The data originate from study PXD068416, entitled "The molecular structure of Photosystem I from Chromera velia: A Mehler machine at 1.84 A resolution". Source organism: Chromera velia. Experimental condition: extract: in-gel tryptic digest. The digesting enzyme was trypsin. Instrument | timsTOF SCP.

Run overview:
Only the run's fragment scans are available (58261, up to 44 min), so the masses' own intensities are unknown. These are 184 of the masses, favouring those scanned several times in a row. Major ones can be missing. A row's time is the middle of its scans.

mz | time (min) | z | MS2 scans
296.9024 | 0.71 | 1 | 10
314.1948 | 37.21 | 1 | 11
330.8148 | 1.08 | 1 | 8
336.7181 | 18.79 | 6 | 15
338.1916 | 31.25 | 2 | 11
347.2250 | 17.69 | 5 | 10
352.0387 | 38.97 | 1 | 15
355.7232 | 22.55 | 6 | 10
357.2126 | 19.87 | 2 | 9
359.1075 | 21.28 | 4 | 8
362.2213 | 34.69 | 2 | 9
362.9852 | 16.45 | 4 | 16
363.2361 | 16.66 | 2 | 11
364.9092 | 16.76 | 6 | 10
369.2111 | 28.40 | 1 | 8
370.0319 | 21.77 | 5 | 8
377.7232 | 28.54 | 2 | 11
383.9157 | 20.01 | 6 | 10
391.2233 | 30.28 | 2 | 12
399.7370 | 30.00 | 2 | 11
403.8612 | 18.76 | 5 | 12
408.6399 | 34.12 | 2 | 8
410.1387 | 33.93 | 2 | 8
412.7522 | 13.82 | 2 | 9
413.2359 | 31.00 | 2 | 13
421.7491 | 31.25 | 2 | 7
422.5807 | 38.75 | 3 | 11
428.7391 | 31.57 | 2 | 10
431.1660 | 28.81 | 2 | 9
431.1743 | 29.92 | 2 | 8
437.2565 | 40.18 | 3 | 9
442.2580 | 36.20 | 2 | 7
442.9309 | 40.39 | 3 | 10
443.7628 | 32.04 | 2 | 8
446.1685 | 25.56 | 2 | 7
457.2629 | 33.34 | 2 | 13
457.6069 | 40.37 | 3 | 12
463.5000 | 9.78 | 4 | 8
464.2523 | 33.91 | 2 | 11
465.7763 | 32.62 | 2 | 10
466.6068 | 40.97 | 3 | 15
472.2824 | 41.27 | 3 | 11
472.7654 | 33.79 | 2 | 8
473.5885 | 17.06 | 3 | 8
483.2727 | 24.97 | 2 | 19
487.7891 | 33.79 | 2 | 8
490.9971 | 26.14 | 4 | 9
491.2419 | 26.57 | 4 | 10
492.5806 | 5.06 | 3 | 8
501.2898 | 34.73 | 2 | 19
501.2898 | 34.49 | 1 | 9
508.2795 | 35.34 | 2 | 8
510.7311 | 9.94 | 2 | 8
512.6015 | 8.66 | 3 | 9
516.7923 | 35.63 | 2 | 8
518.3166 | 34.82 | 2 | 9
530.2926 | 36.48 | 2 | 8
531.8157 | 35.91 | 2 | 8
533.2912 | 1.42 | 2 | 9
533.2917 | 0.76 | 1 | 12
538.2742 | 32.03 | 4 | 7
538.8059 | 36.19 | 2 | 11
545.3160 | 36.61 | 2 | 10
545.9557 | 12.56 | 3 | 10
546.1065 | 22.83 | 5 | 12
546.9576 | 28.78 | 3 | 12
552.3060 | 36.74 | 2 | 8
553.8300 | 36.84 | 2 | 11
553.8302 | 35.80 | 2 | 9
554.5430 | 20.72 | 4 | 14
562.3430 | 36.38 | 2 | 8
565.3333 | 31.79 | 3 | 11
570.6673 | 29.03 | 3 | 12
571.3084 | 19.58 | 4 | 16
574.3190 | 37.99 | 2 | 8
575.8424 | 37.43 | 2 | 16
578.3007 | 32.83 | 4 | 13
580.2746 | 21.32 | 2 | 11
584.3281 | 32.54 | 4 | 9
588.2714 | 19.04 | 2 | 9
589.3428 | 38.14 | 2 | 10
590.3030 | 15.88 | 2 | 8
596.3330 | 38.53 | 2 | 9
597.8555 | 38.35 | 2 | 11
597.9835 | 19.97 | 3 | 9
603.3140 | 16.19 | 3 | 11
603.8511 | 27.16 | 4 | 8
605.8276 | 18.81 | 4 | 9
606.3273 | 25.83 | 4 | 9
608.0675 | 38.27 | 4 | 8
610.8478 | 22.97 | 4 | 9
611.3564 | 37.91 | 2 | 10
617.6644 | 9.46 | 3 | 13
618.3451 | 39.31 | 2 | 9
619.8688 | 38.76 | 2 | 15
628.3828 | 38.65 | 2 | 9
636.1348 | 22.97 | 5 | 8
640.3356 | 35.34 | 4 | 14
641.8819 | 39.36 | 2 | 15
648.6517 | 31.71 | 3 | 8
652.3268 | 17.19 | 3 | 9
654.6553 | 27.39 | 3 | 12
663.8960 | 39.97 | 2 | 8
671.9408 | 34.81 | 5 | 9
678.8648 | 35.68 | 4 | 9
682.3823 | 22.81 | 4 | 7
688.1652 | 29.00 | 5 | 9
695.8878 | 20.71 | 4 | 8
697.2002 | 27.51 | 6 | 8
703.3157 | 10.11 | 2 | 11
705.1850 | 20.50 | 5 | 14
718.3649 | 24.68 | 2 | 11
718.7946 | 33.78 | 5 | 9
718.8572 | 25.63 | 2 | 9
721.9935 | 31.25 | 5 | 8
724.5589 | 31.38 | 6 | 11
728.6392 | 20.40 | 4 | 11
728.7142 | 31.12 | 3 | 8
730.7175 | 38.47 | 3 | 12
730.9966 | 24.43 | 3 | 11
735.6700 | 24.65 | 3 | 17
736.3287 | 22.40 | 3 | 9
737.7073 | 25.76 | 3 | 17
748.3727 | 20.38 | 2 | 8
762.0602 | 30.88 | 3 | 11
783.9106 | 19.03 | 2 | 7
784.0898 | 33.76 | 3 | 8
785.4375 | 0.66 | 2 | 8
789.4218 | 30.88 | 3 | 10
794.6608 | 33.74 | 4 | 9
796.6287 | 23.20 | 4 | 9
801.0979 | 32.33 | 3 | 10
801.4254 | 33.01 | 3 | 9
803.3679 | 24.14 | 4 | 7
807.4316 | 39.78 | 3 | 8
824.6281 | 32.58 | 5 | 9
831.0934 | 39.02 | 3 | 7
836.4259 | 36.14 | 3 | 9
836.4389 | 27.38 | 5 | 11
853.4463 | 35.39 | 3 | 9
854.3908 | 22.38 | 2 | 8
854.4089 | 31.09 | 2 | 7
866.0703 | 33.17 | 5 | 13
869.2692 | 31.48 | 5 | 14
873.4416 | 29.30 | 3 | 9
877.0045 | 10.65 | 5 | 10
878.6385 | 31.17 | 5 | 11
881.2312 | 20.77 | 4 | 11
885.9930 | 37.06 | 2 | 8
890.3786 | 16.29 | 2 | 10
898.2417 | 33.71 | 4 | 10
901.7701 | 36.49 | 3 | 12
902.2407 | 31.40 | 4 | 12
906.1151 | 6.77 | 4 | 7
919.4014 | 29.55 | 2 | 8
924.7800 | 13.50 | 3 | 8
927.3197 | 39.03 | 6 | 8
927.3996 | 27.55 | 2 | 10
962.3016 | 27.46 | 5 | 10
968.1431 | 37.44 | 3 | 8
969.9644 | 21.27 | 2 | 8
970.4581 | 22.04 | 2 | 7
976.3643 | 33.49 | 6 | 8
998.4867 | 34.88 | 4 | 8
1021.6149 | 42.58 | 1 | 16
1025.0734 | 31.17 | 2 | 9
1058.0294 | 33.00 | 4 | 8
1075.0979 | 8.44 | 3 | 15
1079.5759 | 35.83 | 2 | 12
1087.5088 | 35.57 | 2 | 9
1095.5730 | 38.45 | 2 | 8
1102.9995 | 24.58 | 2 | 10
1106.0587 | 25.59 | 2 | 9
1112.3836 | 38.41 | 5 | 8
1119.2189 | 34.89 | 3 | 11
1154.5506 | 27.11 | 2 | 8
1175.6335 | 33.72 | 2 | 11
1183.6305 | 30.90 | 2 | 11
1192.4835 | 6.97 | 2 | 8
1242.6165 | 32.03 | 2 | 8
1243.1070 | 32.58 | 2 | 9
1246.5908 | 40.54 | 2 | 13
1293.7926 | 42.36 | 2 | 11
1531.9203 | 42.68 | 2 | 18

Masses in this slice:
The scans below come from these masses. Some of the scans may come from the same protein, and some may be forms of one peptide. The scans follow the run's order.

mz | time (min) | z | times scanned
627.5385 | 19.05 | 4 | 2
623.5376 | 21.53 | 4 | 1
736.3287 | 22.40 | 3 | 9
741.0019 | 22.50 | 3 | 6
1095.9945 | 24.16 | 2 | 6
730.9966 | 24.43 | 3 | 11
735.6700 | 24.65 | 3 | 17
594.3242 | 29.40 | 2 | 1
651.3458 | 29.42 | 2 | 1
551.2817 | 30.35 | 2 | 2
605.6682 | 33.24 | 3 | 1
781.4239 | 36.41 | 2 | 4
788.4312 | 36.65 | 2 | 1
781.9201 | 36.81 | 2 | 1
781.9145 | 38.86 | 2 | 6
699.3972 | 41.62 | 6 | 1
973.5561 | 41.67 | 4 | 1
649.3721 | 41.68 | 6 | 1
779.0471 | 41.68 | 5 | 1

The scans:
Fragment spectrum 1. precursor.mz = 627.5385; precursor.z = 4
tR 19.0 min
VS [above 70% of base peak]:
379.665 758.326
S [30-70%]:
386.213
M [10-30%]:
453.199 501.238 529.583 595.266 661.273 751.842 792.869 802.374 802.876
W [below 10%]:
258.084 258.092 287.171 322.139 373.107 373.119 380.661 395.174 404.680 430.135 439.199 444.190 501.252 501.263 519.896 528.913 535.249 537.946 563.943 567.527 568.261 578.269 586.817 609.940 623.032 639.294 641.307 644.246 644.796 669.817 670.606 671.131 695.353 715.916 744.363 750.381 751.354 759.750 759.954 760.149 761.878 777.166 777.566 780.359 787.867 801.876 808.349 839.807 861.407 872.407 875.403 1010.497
Identified fragments: [(386.213, "y4"), (501.238, "y5 +D"), (661.273, "y6 +C(cam)"), (758.326, "y7 +P"), (379.665, "y7++"), (453.199, "y8++ +F"), (595.266, "b5"), (641.307, "b11++"), (669.817, "b12++ +G"), (751.354, "b13++ +Y"), (801.876, "b14++ +T"), (875.403, "b15++ +F"), (644.246, "y6-NH3"), (322.139, "y6-H2O++"), (444.190, "y8-H2O++"), (395.174, "b7-H2O++"), (792.869, "b14-H2O++"), (623.032, "p-H2O++++"), (258.092, "int. PC(cam)"), (373.119, "int. PC(cam)D"), (439.199, "int. AFGY"), (802.374, "b14++ M+1"), (802.876, "b14++ M+2")]
Possible peptides: {"GSRFM(ox)PDKQAFGYTFPC(cam)DGPGR": "90%"}
Source protein: photosystem I (psaB, D9IXI4, Chromera velia)

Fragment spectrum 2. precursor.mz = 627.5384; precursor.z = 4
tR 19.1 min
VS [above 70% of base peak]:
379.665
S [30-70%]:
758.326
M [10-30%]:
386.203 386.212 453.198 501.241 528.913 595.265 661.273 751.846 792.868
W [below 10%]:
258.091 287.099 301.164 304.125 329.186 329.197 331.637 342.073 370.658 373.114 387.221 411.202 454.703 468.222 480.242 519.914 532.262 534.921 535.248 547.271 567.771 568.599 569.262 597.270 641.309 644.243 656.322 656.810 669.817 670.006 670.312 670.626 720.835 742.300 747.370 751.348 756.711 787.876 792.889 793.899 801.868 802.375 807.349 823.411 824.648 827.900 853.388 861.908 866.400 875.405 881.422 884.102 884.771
Same precursor as scan 1 and at about the same time. The peaks in common include scan 1's b14++, b15++, y4, y5, y6, y7, y7++ and y8++.
Identified fragments: [(329.197, "y3 +PGR"), (386.212, "y4 +G"), (501.241, "y5 +D"), (661.273, "y6 +C(cam)"), (758.326, "y7 +P"), (379.665, "y7++"), (453.198, "y8++ +F"), (301.164, "b3 +GSR"), (595.265, "b5 +FM(ox)"), (807.349, "b7 +PD"), (468.222, "b8++ +K"), (532.262, "b9++ +Q"), (567.771, "b10++ +A"), (641.309, "b11++ +F"), (669.817, "b12++ +G"), (751.348, "b13++ +Y"), (801.868, "b14++ +T"), (534.921, "b14+++"), (875.405, "b15++ +F"), (644.243, "y6-NH3"), (370.658, "y7-H2O++"), (792.868, "b14-H2O++"), (866.400, "b15-H2O++"), (258.091, "int. PC(cam)"), (751.846, "b13++ M+1"), (802.375, "b14++ M+1")]
Possible peptides: {"GSRFM(ox)PDKQAFGYTFPC(cam)DGPGR": "99%"}
Source protein: photosystem I (psaB, D9IXI4, Chromera velia)

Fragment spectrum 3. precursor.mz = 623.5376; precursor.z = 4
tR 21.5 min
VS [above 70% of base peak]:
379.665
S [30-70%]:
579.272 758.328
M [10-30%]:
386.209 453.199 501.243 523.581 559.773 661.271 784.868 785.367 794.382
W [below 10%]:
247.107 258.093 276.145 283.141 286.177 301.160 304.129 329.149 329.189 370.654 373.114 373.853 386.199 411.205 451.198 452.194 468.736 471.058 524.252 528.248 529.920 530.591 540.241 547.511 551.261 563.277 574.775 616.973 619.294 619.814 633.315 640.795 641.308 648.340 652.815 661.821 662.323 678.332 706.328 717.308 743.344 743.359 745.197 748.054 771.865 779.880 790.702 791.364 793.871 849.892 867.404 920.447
Compared with scan 2, the neutral mass is about 16.00 Da lighter. Shared peaks include scan 2's b3, y3, y4, y5, y6, y7, y7++ and y8++. Shifted by that mass, divided by the ion's charge: scan 2's b5 to 579.272, b7 to 791.364, b9++ to 524.252, b10++ to 559.773, b11++ to 633.315.
Identified fragments: [(329.189, "y3 +PGR"), (386.209, "y4 +G"), (501.243, "y5 +D"), (661.271, "y6 +C(cam)"), (758.328, "y7 +P"), (379.665, "y7++"), (453.199, "y8++ +F"), (301.160, "b3 +GSR"), (579.272, "b5 +FM"), (791.364, "b7 +PD"), (524.252, "b9++ +KQ"), (559.773, "b10++ +A"), (633.315, "b11++ +F"), (661.821, "b12++ +G"), (743.344, "b13++ +Y"), (793.871, "b14++ +T"), (867.404, "b15++ +F"), (370.654, "y7-H2O++"), (551.261, "b10-NH3++"), (652.815, "b12-H2O++"), (784.868, "b14-H2O++"), (785.367, "b14-NH3++"), (373.114, "int. PC(cam)D")]
Possible peptides: {"GSRFMPDKQAFGYTFPC(cam)DGPGR": "99%"}
Source protein: photosystem I (psaB, D9IXI4, Chromera velia)

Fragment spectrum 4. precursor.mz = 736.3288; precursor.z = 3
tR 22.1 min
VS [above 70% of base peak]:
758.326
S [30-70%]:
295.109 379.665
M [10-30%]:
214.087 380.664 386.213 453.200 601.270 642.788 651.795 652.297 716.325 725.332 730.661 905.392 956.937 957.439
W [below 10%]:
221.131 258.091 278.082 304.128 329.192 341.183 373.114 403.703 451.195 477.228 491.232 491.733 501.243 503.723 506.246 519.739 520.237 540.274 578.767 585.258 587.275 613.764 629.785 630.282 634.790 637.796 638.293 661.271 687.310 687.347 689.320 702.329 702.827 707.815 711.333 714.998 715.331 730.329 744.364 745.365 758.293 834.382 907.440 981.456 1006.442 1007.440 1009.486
Compared with scan 2, this peptide measures about 300.16 Da lighter. Recurring here: scan 2's y3, y4, y5, y6, y7, y7++ and y8++. Shifted by that mass, divided by the ion's charge: scan 2's b5 to 295.109 (b2 here), b11++ to 491.232 (b8++ here), b12++ to 519.739 (b9++ here), b13++ to 601.270 (b10++ here), b14++ to 651.795 (b11++ here).
Identified fragments: [(329.192, "y3 +PGR"), (386.213, "y4 +G"), (501.243, "y5 +D"), (661.271, "y6 +C(cam)"), (758.326, "y7 +P"), (379.665, "y7++"), (905.392, "y8 +F"), (453.200, "y8++"), (1006.442, "y9 +T"), (503.723, "y9++"), (585.258, "y10++ +Y"), (613.764, "y11++ +G"), (687.310, "y12++ +F"), (956.937, "y17++"), (638.293, "y17+++"), (295.109, "b2 +FM(ox)"), (834.382, "b7"), (981.456, "b8 +F"), (491.232, "b8++"), (519.739, "b9++ +G"), (601.270, "b10++ +Y"), (651.795, "b11++ +T"), (725.332, "b12++ +F"), (642.788, "b11-H2O++"), (716.325, "b12-H2O++"), (714.998, "p-CH4SO+++"), (730.329, "p-H2O+++"), (730.661, "p-NH3+++"), (258.091, "int. PC(cam)"), (341.183, "int. PDK"), (540.274, "int. PDKQA"), (687.347, "int. PDKQAF"), (491.733, "b8++ M+1"), (520.237, "b9++ M+1"), (652.297, "b11++ M+1"), (715.331, "p-CH4SO+++ M+1"), (957.439, "y17++ M+1"), (1007.440, "y9 M+1")]
Possible peptides: {"FM(ox)PDKQAFGYTFPC(cam)DGPGR": "99%"}
Source protein: photosystem I (psaB, D9IXI4, Chromera velia)

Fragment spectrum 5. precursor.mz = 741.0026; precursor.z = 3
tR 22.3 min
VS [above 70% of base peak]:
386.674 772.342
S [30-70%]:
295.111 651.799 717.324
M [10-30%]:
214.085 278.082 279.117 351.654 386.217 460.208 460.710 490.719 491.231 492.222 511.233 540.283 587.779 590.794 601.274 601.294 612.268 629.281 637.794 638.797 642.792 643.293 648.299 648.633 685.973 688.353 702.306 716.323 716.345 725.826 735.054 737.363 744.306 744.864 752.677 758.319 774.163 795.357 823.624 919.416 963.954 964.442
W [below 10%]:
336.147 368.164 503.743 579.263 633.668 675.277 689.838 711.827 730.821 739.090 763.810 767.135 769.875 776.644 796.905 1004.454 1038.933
Identified fragments: none made
Possible peptides: none found

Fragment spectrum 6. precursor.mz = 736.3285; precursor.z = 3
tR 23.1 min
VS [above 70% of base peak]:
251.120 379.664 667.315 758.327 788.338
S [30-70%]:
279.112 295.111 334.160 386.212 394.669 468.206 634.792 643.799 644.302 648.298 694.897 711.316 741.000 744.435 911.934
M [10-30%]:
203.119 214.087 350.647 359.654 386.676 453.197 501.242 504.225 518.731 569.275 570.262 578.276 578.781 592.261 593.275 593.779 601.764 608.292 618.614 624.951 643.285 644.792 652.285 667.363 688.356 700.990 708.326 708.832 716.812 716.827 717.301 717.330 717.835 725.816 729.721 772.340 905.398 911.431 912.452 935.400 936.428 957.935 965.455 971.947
The same precursor as scan 4. Shared peaks include scan 4's b2, y4, y5, y7, y7++, y8 and y8++.
Identified fragments: [(386.212, "y4"), (501.242, "y5 +D"), (251.120, "y5++"), (758.327, "y7 +PC(cam)"), (379.664, "y7++"), (905.398, "y8 +F"), (453.197, "y8++"), (295.111, "b2 +FM(ox)"), (592.261, "b10-H2O++"), (643.285, "b11-NH3++"), (716.812, "b12-NH3++")]
Possible peptides: {"FM(ox)PDKQAFGYTFPC(cam)DGPGR": "90%"}
Source protein: photosystem I (psaB, D9IXI4, Chromera velia)

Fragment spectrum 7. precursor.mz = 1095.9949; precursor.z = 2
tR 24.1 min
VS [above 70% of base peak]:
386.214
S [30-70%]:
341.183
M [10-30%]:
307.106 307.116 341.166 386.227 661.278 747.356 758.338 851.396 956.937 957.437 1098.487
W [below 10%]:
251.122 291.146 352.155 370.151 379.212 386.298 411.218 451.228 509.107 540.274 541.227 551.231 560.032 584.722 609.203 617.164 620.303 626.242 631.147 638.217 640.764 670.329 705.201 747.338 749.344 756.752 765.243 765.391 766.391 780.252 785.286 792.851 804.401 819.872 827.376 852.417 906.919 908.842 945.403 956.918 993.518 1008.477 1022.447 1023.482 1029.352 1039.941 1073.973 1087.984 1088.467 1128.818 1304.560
Compared with scan 4, this peptide measures about 15.99 Da lighter. Shared peaks include scan 4's y4, y6, y7 and y17++.
Identified fragments: [(386.214, "y4"), (661.278, "y6 +C(cam)D"), (758.338, "y7 +P"), (956.937, "y17++"), (1022.447, "y18++ +M"), (747.356, "b6"), (251.122, "a2"), (341.183, "int. PDK"), (957.437, "y17++ M+1")]
Possible peptides: {"FMPDKQAFGYTFPC(cam)DGPGR": "90%"}
Source protein: photosystem I (psaB, D9IXI4, Chromera velia)

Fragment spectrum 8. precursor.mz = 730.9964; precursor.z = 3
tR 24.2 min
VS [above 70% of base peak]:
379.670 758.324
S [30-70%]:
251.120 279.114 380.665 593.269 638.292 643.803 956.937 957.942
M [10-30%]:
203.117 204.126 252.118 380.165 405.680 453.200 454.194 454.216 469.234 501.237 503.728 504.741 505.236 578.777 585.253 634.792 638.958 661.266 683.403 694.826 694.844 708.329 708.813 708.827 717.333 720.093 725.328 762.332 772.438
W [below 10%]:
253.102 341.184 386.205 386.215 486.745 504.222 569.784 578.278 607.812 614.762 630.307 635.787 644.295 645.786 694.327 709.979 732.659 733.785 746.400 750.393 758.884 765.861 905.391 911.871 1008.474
The same neutral mass as scan 7, in a different charge state and at about the same time. Shared peaks include that scan's y4, y6, y7 and y17++.
Identified fragments: [(386.215, "y4"), (501.237, "y5 +D"), (251.120, "y5++"), (661.266, "y6 +C(cam)"), (758.324, "y7 +P"), (379.670, "y7++"), (905.391, "y8 +F"), (453.200, "y8++"), (503.728, "y9++ +T"), (585.253, "y10++ +Y"), (956.937, "y17++"), (638.292, "y17+++"), (279.114, "b2 +FM"), (593.269, "b10++"), (643.803, "b11++ +T"), (717.333, "b12++ +F"), (765.861, "b13++ +P"), (634.792, "b11-H2O++"), (708.329, "b12-H2O++"), (708.813, "b12-NH3++"), (725.328, "p-NH3+++"), (341.184, "int. PDK"), (708.827, "b12-H2O++ M+1")]
Possible peptides: {"FMPDKQAFGYTFPC(cam)DGPGR": "90%"}
Source protein: photosystem I (psaB, D9IXI4, Chromera velia)

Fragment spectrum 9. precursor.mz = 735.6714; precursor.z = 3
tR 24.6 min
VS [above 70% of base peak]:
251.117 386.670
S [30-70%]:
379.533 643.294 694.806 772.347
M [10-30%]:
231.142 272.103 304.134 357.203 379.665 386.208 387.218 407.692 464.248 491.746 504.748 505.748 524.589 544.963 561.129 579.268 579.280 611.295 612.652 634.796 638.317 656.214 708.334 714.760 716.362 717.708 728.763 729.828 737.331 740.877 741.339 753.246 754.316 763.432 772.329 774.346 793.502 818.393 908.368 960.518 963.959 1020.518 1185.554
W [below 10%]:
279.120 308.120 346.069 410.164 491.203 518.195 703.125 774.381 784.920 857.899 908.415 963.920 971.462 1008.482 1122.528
Identified fragments: none made
Possible peptides: unknown

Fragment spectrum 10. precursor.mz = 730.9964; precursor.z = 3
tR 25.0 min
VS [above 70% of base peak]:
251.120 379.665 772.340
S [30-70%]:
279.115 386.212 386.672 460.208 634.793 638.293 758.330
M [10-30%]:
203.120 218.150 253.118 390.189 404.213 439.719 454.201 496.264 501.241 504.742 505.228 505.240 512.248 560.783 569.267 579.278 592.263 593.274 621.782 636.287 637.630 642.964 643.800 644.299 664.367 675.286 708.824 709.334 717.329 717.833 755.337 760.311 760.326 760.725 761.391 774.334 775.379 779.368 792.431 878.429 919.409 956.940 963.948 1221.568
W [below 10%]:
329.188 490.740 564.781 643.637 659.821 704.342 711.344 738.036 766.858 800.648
Same precursor as scan 8. The peaks in common include that scan's b12++, y4, y5, y5++, y7, y7++, y17++ and y17+++.
Identified fragments: [(329.188, "y3 +PGR"), (386.212, "y4 +G"), (501.241, "y5 +D"), (251.120, "y5++"), (758.330, "y7 +PC(cam)"), (379.665, "y7++"), (956.940, "y17++"), (638.293, "y17+++"), (279.115, "b2 +FM"), (593.274, "b10++"), (643.800, "b11++ +T"), (717.329, "b12++ +F"), (634.793, "b11-H2O++"), (708.824, "b12-NH3++"), (644.299, "b11++ M+1"), (717.833, "b12++ M+1")]
Possible peptides: {"FMPDKQAFGYTFPC(cam)DGPGR": "90%"}
Source protein: photosystem I (psaB, D9IXI4, Chromera velia)

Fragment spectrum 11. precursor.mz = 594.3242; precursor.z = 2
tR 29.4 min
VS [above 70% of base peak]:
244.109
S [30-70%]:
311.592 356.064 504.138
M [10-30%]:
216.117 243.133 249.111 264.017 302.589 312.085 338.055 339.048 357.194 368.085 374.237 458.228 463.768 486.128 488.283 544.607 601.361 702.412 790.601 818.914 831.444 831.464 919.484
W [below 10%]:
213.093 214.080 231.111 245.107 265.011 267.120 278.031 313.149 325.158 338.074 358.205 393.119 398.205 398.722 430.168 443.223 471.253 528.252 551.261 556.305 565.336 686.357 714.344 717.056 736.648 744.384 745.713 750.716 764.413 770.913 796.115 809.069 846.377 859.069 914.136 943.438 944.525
Identified fragments: [(374.237, "y3 +NLK"), (488.283, "y4 +N"), (601.361, "y5 +I"), (702.412, "y6 +T"), (831.464, "y7 +E"), (944.525, "y8 +L"), (244.109, "b2 +GW"), (357.194, "b3 +L"), (471.253, "y4-NH3"), (463.768, "y8-H2O++"), (216.117, "a2"), (443.223, "int. TINN")]
Possible peptides: {"GWLETINNLK": "99%"}
Source protein: photosystem I (psaB, D9IXI4, Chromera velia)

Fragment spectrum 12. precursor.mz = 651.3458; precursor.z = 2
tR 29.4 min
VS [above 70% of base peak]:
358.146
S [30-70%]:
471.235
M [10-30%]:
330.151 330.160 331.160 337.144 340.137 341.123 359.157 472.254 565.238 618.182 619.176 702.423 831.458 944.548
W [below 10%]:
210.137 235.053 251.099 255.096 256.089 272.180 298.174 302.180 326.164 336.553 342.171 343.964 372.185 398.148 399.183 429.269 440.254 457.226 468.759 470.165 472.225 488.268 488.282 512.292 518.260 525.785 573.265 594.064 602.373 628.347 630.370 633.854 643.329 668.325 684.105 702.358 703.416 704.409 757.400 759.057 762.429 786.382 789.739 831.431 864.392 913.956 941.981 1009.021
Relative to scan 11, this peptide measures about 114.04 Da heavier. Recurring here: scan 11's y4, y6 and y7. Shifted by that mass: that scan's b2 to 358.146 (b3 here), b3 to 471.235 (b4 here).
Identified fragments: [(488.282, "y4"), (702.423, "y6 +TI"), (831.458, "y7 +E"), (944.548, "y8 +L"), (358.146, "b3 +NGW"), (471.235, "b4 +L"), (340.137, "b3-H2O"), (341.123, "b3-NH3"), (330.160, "a3")]
Possible peptides: {"NGWLETINNLK": "70%"}
Source protein: photosystem I (psaB, D9IXI4, Chromera velia), if the peptide is right

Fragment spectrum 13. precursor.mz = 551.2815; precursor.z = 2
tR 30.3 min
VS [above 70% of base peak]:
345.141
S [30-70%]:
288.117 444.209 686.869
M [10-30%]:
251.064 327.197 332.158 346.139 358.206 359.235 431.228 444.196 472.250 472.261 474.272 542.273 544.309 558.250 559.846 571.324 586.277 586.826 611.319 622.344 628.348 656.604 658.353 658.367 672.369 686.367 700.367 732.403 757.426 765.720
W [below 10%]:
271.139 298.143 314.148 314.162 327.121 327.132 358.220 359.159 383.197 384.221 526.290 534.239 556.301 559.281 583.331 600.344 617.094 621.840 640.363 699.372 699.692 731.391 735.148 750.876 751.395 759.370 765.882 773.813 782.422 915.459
Identified fragments: [(288.117, "y3 +PGD"), (345.141, "y4 +G"), (444.209, "y5 +V"), (558.250, "y6 +N"), (915.459, "y9 +PFL"), (431.228, "b4"), (544.309, "b5 +L"), (658.353, "b6 +N"), (757.426, "b7 +V"), (327.132, "y4-H2O"), (542.273, "p-H2O++"), (271.139, "int. NVG"), (314.148, "int. SPF-H2O"), (332.158, "int. SPF"), (384.221, "int. LNVG"), (474.272, "int. FLNV"), (571.324, "int. PFLNV"), (628.348, "int. PFLNVG")]
Possible peptides: {"VSPFLNVGPGD": "99%"}
Source protein: photosystem I (psaB, D9IXI4, Chromera velia)

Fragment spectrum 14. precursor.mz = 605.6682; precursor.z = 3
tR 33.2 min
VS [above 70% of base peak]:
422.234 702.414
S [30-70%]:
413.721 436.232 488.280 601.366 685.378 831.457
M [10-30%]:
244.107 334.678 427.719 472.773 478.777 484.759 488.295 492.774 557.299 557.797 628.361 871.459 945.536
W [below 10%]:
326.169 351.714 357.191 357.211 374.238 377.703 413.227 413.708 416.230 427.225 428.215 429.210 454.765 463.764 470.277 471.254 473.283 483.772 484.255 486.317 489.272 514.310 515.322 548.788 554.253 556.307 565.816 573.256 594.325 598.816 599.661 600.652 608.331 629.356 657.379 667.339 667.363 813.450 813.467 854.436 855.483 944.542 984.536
Relative to scan 11, the neutral mass is about 627.35 Da heavier. The peaks in common include scan 11's y3, y4, y5, y6, y7 and y8. Shifted by that mass: that scan's b2 to 871.459 (b7 here), b3 to 984.536 (b8 here).
Identified fragments: [(374.238, "y3 +NLK"), (488.280, "y4 +N"), (601.366, "y5 +I"), (702.414, "y6 +T"), (351.714, "y6++"), (831.457, "y7 +E"), (416.230, "y7++"), (944.542, "y8 +L"), (472.773, "y8++"), (565.816, "y9++ +W"), (594.325, "y10++ +G"), (514.310, "b4"), (628.361, "b5 +N"), (685.378, "b6 +G"), (871.459, "b7 +W"), (436.232, "b7++"), (984.536, "b8 +L"), (492.774, "b8++"), (557.299, "b9++ +E"), (357.211, "y3-NH3"), (471.254, "y4-NH3"), (813.450, "y7-H2O"), (463.764, "y8-H2O++"), (667.363, "b6-H2O"), (334.678, "b6-NH3++"), (854.436, "b7-NH3"), (427.225, "b7-H2O++"), (427.719, "b7-NH3++"), (483.772, "b8-H2O++"), (484.255, "b8-NH3++"), (548.788, "b9-NH3++"), (598.816, "b10-H2O++"), (486.317, "a4"), (657.379, "a6"), (599.661, "p-H2O+++"), (244.107, "int. GW"), (357.191, "int. GWL"), (429.210, "int. WLE"), (557.797, "b9++ M+1")]
Possible peptides: {"PRFLNGWLETINNLK": "99%"}
Source protein: photosystem I (psaB, D9IXI4, Chromera velia)

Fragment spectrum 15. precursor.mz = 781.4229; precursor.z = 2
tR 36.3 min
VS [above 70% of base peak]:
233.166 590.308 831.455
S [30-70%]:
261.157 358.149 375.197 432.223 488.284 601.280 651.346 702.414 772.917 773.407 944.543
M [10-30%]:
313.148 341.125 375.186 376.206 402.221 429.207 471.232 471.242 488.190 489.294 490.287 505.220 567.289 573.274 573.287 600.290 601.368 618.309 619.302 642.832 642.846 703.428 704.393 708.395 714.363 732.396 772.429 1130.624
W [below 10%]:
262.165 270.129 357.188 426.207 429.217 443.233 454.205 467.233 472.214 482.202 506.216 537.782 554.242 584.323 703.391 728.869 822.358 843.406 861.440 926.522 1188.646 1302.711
Against scan 14, the neutral mass is about 253.15 Da lighter. Shared peaks include that scan's y4, y5, y6, y7 and y8. Moved by the same mass: scan 14's b4 to 261.157 (b2 here), b6 to 432.223 (b4 here), b7 to 618.309 (b5 here).
Identified fragments: [(488.284, "y4"), (601.368, "y5 +I"), (702.414, "y6 +T"), (831.455, "y7 +E"), (944.543, "y8 +L"), (1130.624, "y9 +W"), (651.346, "y11++ +NG"), (261.157, "b2 +FL"), (375.197, "b3 +N"), (432.223, "b4 +G"), (618.309, "b5 +W"), (926.522, "y8-H2O"), (642.832, "y11-NH3++"), (357.188, "b3-H2O"), (600.290, "b5-H2O"), (601.280, "b5-NH3"), (714.363, "b6-NH3"), (843.406, "b7-NH3"), (233.166, "a2"), (590.308, "a5"), (772.429, "p-H2O++"), (772.917, "p-NH3++"), (358.149, "int. NGW"), (429.217, "int. WLE"), (471.232, "int. LNGW")]
Possible peptides: {"FLNGWLETINNLK": "99%"}
Source protein: photosystem I (psaB, D9IXI4, Chromera velia)

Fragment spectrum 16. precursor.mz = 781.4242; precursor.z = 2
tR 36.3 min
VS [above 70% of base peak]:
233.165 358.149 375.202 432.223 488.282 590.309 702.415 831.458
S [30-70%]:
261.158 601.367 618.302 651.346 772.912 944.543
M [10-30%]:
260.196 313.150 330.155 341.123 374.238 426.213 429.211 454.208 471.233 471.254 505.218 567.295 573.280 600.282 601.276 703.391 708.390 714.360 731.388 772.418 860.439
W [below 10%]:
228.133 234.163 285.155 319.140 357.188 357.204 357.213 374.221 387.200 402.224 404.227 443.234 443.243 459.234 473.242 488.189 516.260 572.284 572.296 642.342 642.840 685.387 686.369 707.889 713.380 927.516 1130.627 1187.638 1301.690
Same precursor as scan 15 and at about the same time. Shared peaks include that scan's b5, y4, y5, y6, y7, y8, y9 and y11++.
Identified fragments: [(260.196, "y2 +LK"), (374.238, "y3 +N"), (488.282, "y4 +N"), (601.367, "y5 +I"), (702.415, "y6 +T"), (831.458, "y7 +E"), (944.543, "y8 +L"), (1130.627, "y9 +W"), (1187.638, "y10 +G"), (1301.690, "y11 +N"), (651.346, "y11++"), (707.889, "y12++ +L"), (261.158, "b2 +FL"), (375.202, "b3 +N"), (432.223, "b4 +G"), (618.302, "b5 +W"), (731.388, "b6 +L"), (860.439, "b7 +E"), (357.213, "y3-NH3"), (471.254, "y4-NH3"), (685.387, "y6-NH3"), (927.516, "y8-NH3"), (642.342, "y11-H2O++"), (642.840, "y11-NH3++"), (357.188, "b3-H2O"), (601.276, "b5-NH3"), (713.380, "b6-H2O"), (714.360, "b6-NH3"), (233.165, "a2"), (404.227, "a4"), (590.309, "a5"), (703.391, "a6"), (772.418, "p-H2O++"), (772.912, "p-NH3++"), (228.133, "int. LN"), (285.155, "int. LNG"), (358.149, "int. NGW"), (429.211, "int. WLE"), (471.233, "int. LNGW"), (708.390, "y12++ M+1")]
Possible peptides: {"FLNGWLETINNLK": "99%"}
Source protein: photosystem I (psaB, D9IXI4, Chromera velia)

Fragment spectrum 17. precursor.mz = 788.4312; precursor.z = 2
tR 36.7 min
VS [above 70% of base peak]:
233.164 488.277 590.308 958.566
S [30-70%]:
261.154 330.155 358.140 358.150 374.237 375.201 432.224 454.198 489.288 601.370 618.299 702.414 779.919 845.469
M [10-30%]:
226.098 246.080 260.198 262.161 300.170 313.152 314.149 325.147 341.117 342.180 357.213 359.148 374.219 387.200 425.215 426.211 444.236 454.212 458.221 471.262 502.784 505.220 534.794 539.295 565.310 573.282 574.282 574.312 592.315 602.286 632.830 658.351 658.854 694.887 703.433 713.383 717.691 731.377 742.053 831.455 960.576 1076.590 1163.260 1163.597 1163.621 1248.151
Relative to scan 16, this peptide measures about 14.01 Da heavier. The peaks in common include scan 16's b4, b5, b6, y2, y3, y4, y5 and y6. Moved by the same mass, divided by the ion's charge: scan 16's y7 to 845.469, y8 to 958.566, y11++ to 658.351.
Identified fragments: [(260.198, "y2 +LK"), (374.237, "y3 +N"), (488.277, "y4 +N"), (601.370, "y5 +I"), (702.414, "y6 +T"), (845.469, "y7 +E(me)"), (958.566, "y8 +L"), (658.351, "y11++ +NGW"), (375.201, "b3 +FLN"), (432.224, "b4 +G"), (618.299, "b5 +W"), (731.377, "b6 +L"), (357.213, "y3-NH3"), (471.262, "y4-NH3"), (713.383, "b6-H2O"), (233.164, "a2"), (590.308, "a5"), (779.919, "p-NH3++"), (300.170, "int. WL"), (358.150, "int. NGW"), (658.854, "y11++ M+1")]
Possible peptides: {"FLNGWLE(me)TINNLK": "90%"}
Source protein: photosystem I (psaB, D9IXI4, Chromera velia)

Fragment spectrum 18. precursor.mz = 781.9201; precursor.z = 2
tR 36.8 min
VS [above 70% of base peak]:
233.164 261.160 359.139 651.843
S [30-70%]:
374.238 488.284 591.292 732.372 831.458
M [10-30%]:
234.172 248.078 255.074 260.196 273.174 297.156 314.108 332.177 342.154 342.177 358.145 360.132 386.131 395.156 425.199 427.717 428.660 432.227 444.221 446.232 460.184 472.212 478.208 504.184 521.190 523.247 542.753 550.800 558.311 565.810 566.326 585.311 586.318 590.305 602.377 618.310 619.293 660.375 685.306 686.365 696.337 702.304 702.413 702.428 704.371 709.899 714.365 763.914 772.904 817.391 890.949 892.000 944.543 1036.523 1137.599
Compared with scan 16, the neutral mass is about 0.99 Da heavier. Shared peaks include that scan's b2, y2, y3, y4, y6, y7 and y8. Moved by the same mass, divided by the ion's charge: that scan's b5 to 619.293, b6 to 732.372, y11++ to 651.843.
Identified fragments: [(260.196, "y2 +LK"), (374.238, "y3 +N"), (488.284, "y4 +N"), (702.413, "y6 +TI"), (831.458, "y7 +E"), (944.543, "y8 +L"), (565.810, "y9++ +W"), (651.843, "y11++ +N(deam)G"), (261.160, "b2 +FL"), (619.293, "b5 +N(deam)GW"), (732.372, "b6 +L"), (585.311, "y10-H2O++"), (714.365, "b6-H2O"), (233.164, "a2"), (591.292, "a5"), (772.904, "p-H2O++"), (342.177, "int. INN")]
Possible peptides: {"FLN(deam)GWLETINNLK": "75%", "FLNGWLETINNLK picked at isotope +1": "10%"}
The 1 Da shift has two readings: isotope or deamidation.
Source protein: photosystem I (psaB, D9IXI4, Chromera velia), if the peptide is right

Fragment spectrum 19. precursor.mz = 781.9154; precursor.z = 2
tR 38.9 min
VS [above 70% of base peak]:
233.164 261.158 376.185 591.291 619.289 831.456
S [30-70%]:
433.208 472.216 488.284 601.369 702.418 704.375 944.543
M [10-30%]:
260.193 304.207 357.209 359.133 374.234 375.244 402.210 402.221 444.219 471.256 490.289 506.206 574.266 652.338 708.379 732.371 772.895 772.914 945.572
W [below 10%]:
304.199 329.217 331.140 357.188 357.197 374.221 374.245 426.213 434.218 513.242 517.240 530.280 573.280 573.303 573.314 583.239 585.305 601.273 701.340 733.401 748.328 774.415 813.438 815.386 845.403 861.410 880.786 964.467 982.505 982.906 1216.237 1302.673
Compared with scan 16, the neutral mass is about 0.98 Da heavier. Shared peaks include that scan's b2, y2, y3, y4, y5, y6, y7 and y8. Moved by the same mass: scan 16's b3 to 376.185, b4 to 433.208, b5 to 619.289, b6 to 732.371, b7 to 861.410.
Identified fragments: [(260.193, "y2 +LK"), (374.245, "y3 +N"), (488.284, "y4 +N"), (601.369, "y5 +I"), (702.418, "y6 +T"), (831.456, "y7 +E"), (944.543, "y8 +L"), (1302.673, "y11 +N(deam)GW"), (708.379, "y12++ +L"), (261.158, "b2 +FL"), (376.185, "b3 +N(deam)"), (433.208, "b4 +G"), (619.289, "b5 +W"), (732.371, "b6 +L"), (861.410, "b7 +E"), (357.209, "y3-NH3"), (471.256, "y4-NH3"), (813.438, "y7-H2O"), (601.273, "b5-H2O"), (233.164, "a2"), (591.291, "a5"), (704.375, "a6"), (772.914, "p-H2O++"), (359.133, "int. N(deam)GW"), (472.216, "int. LN(deam)GW")]
Possible peptides: {"FLN(deam)GWLETINNLK": "99%"}
Source protein: photosystem I (psaB, D9IXI4, Chromera velia)

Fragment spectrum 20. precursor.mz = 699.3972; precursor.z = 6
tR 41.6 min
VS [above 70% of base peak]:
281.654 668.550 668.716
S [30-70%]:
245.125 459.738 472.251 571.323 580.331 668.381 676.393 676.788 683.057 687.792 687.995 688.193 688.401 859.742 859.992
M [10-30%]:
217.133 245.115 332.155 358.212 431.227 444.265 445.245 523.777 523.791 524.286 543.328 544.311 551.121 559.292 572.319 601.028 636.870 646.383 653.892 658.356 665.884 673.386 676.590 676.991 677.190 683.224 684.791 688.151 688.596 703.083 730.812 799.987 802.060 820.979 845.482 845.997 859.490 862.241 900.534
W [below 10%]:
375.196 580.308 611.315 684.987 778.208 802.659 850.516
Against scan 13, the neutral mass is about 3089.79 Da heavier. Shared peaks include scan 13's b4, b5 and b6.
Identified fragments: [(281.654, "y5++"), (459.738, "y9++"), (523.791, "y10++ +K"), (580.331, "y11++ +I"), (636.870, "y12++ +L"), (900.534, "y17++"), (646.383, "y18+++ +H"), (703.083, "y20+++ +GL"), (668.381, "y38^6"), (431.227, "b4"), (544.311, "b5 +L"), (658.356, "b6 +N"), (245.125, "y2-NH3"), (571.323, "y11-H2O++"), (358.212, "int. PFL"), (445.245, "int. SPFL"), (472.251, "int. PFLN"), (668.550, "y38^6 M+1"), (668.716, "y38^6 M+2")]
Possible peptides: {"VSPFLNVGPGDFLVHHAIALGLHTTVLILIKGAIDSRGSR": "90%"}
Source protein: photosystem I (psaB, D9IXI4, Chromera velia)

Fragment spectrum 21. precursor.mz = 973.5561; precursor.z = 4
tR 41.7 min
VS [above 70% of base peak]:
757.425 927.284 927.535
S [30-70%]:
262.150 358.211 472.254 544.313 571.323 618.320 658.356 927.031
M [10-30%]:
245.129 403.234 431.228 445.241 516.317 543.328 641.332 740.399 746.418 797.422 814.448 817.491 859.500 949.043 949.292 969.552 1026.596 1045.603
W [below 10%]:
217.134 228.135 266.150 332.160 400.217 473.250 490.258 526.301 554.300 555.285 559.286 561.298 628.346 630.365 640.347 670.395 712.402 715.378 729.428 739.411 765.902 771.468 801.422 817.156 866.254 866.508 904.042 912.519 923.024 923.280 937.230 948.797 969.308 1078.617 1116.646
Compared with scan 20, this peptide measures about 300.14 Da lighter. Shared peaks include that scan's b4, b5 and b6.
Identified fragments: [(262.150, "y2 +SR"), (490.258, "y4 +ID"), (561.298, "y5 +A"), (618.320, "y6 +G"), (746.418, "y7 +K"), (859.500, "y8 +I"), (543.328, "y10++ +IL"), (904.042, "y17++"), (771.468, "y22+++"), (817.156, "y23+++ +H"), (1026.596, "y29+++"), (1045.603, "y30+++ +G"), (1078.617, "y31+++ +V"), (1116.646, "y32+++ +N"), (927.031, "y35++++ +PFL"), (431.228, "b4"), (544.313, "b5 +L"), (658.356, "b6 +N"), (757.425, "b7 +V"), (814.448, "b8 +G"), (245.129, "y2-NH3"), (472.254, "y4-H2O"), (266.150, "b3-H2O"), (526.301, "b5-H2O"), (640.347, "b6-H2O"), (641.332, "b6-NH3"), (739.411, "b7-H2O"), (740.399, "b7-NH3"), (797.422, "b8-NH3"), (403.234, "a4"), (516.317, "a5"), (630.365, "a6"), (729.428, "a7"), (969.308, "p-NH3++++"), (228.135, "int. LN"), (332.160, "int. SPF"), (358.211, "int. PFL"), (445.241, "int. SPFL"), (571.323, "int. PFLNV"), (628.346, "int. PFLNVG"), (817.491, "y23+++ M+1"), (927.284, "y35++++ M+1"), (927.535, "y35++++ M+2"), (969.552, "p-NH3++++ M+1")]
Possible peptides: {"VSPFLNVGPGDFLVHHAIALGLHTTVLILIKGAIDSR": "90%"}
Source protein: photosystem I (psaB, D9IXI4, Chromera velia)

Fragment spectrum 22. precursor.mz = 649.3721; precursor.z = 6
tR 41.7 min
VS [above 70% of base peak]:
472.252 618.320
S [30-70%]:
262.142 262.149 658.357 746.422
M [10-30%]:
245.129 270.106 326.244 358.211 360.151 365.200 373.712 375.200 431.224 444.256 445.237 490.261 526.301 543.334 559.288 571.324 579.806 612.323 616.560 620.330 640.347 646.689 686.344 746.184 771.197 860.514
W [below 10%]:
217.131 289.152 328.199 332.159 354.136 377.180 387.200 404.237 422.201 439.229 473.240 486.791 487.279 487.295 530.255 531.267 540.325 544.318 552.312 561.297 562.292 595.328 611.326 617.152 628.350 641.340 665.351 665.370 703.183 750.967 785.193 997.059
The same neutral mass as scan 21, at another charge and at about the same time. Recurring here: that scan's b5, b6, y2, y4, y5, y6, y7 and y10++.
Identified fragments: [(262.149, "y2 +SR"), (377.180, "y3 +D"), (490.261, "y4 +I"), (561.297, "y5 +A"), (618.320, "y6 +G"), (746.422, "y7 +K"), (373.712, "y7++"), (486.791, "y9++ +LI"), (543.334, "y10++ +I"), (431.224, "b4"), (544.318, "b5 +L"), (658.357, "b6 +N"), (245.129, "y2-NH3"), (360.151, "y3-NH3"), (472.252, "y4-H2O"), (473.240, "y4-NH3"), (365.200, "y7-NH3++"), (526.301, "b5-H2O"), (640.347, "b6-H2O"), (641.340, "b6-NH3"), (270.106, "int. PGD"), (326.244, "int. VLI"), (332.159, "int. SPF"), (358.211, "int. PFL"), (375.200, "int. FLN"), (439.229, "int. HTTV"), (487.279, "int. LVHH"), (571.324, "int. PFLNV"), (487.295, "y9++ M+1")]
Possible peptides: {"VSPFLNVGPGDFLVHHAIALGLHTTVLILIKGAIDSR": "90%"}
Source protein: photosystem I (psaB, D9IXI4, Chromera velia)

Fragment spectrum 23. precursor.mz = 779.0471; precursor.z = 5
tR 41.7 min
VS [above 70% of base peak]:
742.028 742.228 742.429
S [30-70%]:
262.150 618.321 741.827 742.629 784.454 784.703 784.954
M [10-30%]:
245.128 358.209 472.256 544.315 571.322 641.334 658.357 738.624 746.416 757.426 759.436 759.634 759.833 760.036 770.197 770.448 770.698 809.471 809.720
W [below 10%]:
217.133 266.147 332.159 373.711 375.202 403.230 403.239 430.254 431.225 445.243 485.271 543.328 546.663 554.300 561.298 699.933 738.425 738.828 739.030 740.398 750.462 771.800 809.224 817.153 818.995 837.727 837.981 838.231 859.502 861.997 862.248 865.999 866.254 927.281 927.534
The same neutral mass as scan 21, in a different charge state and at about the same time. Shared peaks include scan 21's b6, b7, y2, y5, y6, y7, y8 and y23+++.
Identified fragments: [(262.150, "y2 +SR"), (561.298, "y5 +AID"), (618.321, "y6 +G"), (746.416, "y7 +K"), (373.711, "y7++"), (859.502, "y8 +I"), (430.254, "y8++"), (699.933, "y13++"), (750.462, "y14++ +T"), (818.995, "y15++ +H"), (817.153, "y23+++"), (741.827, "y35^5"), (431.225, "b4"), (544.315, "b5 +L"), (658.357, "b6 +N"), (757.426, "b7 +V"), (245.128, "y2-NH3"), (472.256, "y4-H2O"), (266.147, "b3-H2O"), (641.334, "b6-NH3"), (740.398, "b7-NH3"), (332.159, "int. SPF"), (375.202, "int. FLN"), (445.243, "int. SPFL"), (571.322, "int. PFLNV"), (742.028, "y35^5 M+1"), (742.228, "y35^5 M+2"), (742.429, "y35^5 M+3")]
Possible peptides: {"VSPFLNVGPGDFLVHHAIALGLHTTVLILIKGAIDSR": "90%"}
Source protein: photosystem I (psaB, D9IXI4, Chromera velia)

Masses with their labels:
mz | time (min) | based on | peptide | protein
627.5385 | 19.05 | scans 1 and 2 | GSRFM(ox)PDKQAFGYTFPC(cam)DGPGR | psaB
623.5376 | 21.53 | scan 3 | GSRFMPDKQAFGYTFPC(cam)DGPGR | psaB
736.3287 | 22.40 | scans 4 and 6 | FM(ox)PDKQAFGYTFPC(cam)DGPGR | psaB
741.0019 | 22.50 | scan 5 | unknown | -
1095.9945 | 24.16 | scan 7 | FMPDKQAFGYTFPC(cam)DGPGR | psaB
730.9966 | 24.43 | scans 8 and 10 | FMPDKQAFGYTFPC(cam)DGPGR | psaB
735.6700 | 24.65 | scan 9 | unknown | -
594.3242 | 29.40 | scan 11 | GWLETINNLK | psaB
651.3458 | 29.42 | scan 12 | NGWLETINNLK (uncertain) | psaB, if the peptide is right
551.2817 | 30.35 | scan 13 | VSPFLNVGPGD | psaB
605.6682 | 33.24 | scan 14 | PRFLNGWLETINNLK | psaB
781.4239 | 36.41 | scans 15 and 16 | FLNGWLETINNLK | psaB
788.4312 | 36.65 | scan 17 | FLNGWLE(me)TINNLK | psaB
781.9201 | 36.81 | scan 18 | FLN(deam)GWLETINNLK (uncertain) | psaB, if the peptide is right
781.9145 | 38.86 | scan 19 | FLN(deam)GWLETINNLK | psaB
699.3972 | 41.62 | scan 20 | VSPFLNVGPGDFLVHHAIALGLHTTVLILIKGAIDSRGSR | psaB
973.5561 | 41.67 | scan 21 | VSPFLNVGPGDFLVHHAIALGLHTTVLILIKGAIDSR | psaB
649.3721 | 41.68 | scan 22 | VSPFLNVGPGDFLVHHAIALGLHTTVLILIKGAIDSR | psaB
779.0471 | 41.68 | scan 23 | VSPFLNVGPGDFLVHHAIALGLHTTVLILIKGAIDSR | psaB

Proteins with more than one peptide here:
- Scans 1, 2, 3, 4, 6, 7, 8, 10, 11, 13, 14, 15, 16, 17, 19, 20, 21, 22 and 23: 8 peptides of photosystem I (psaB, D9IXI4, Chromera velia). These scans cover residues 899-972 of its 1139 residues. Scans 12 and 18 may belong here too.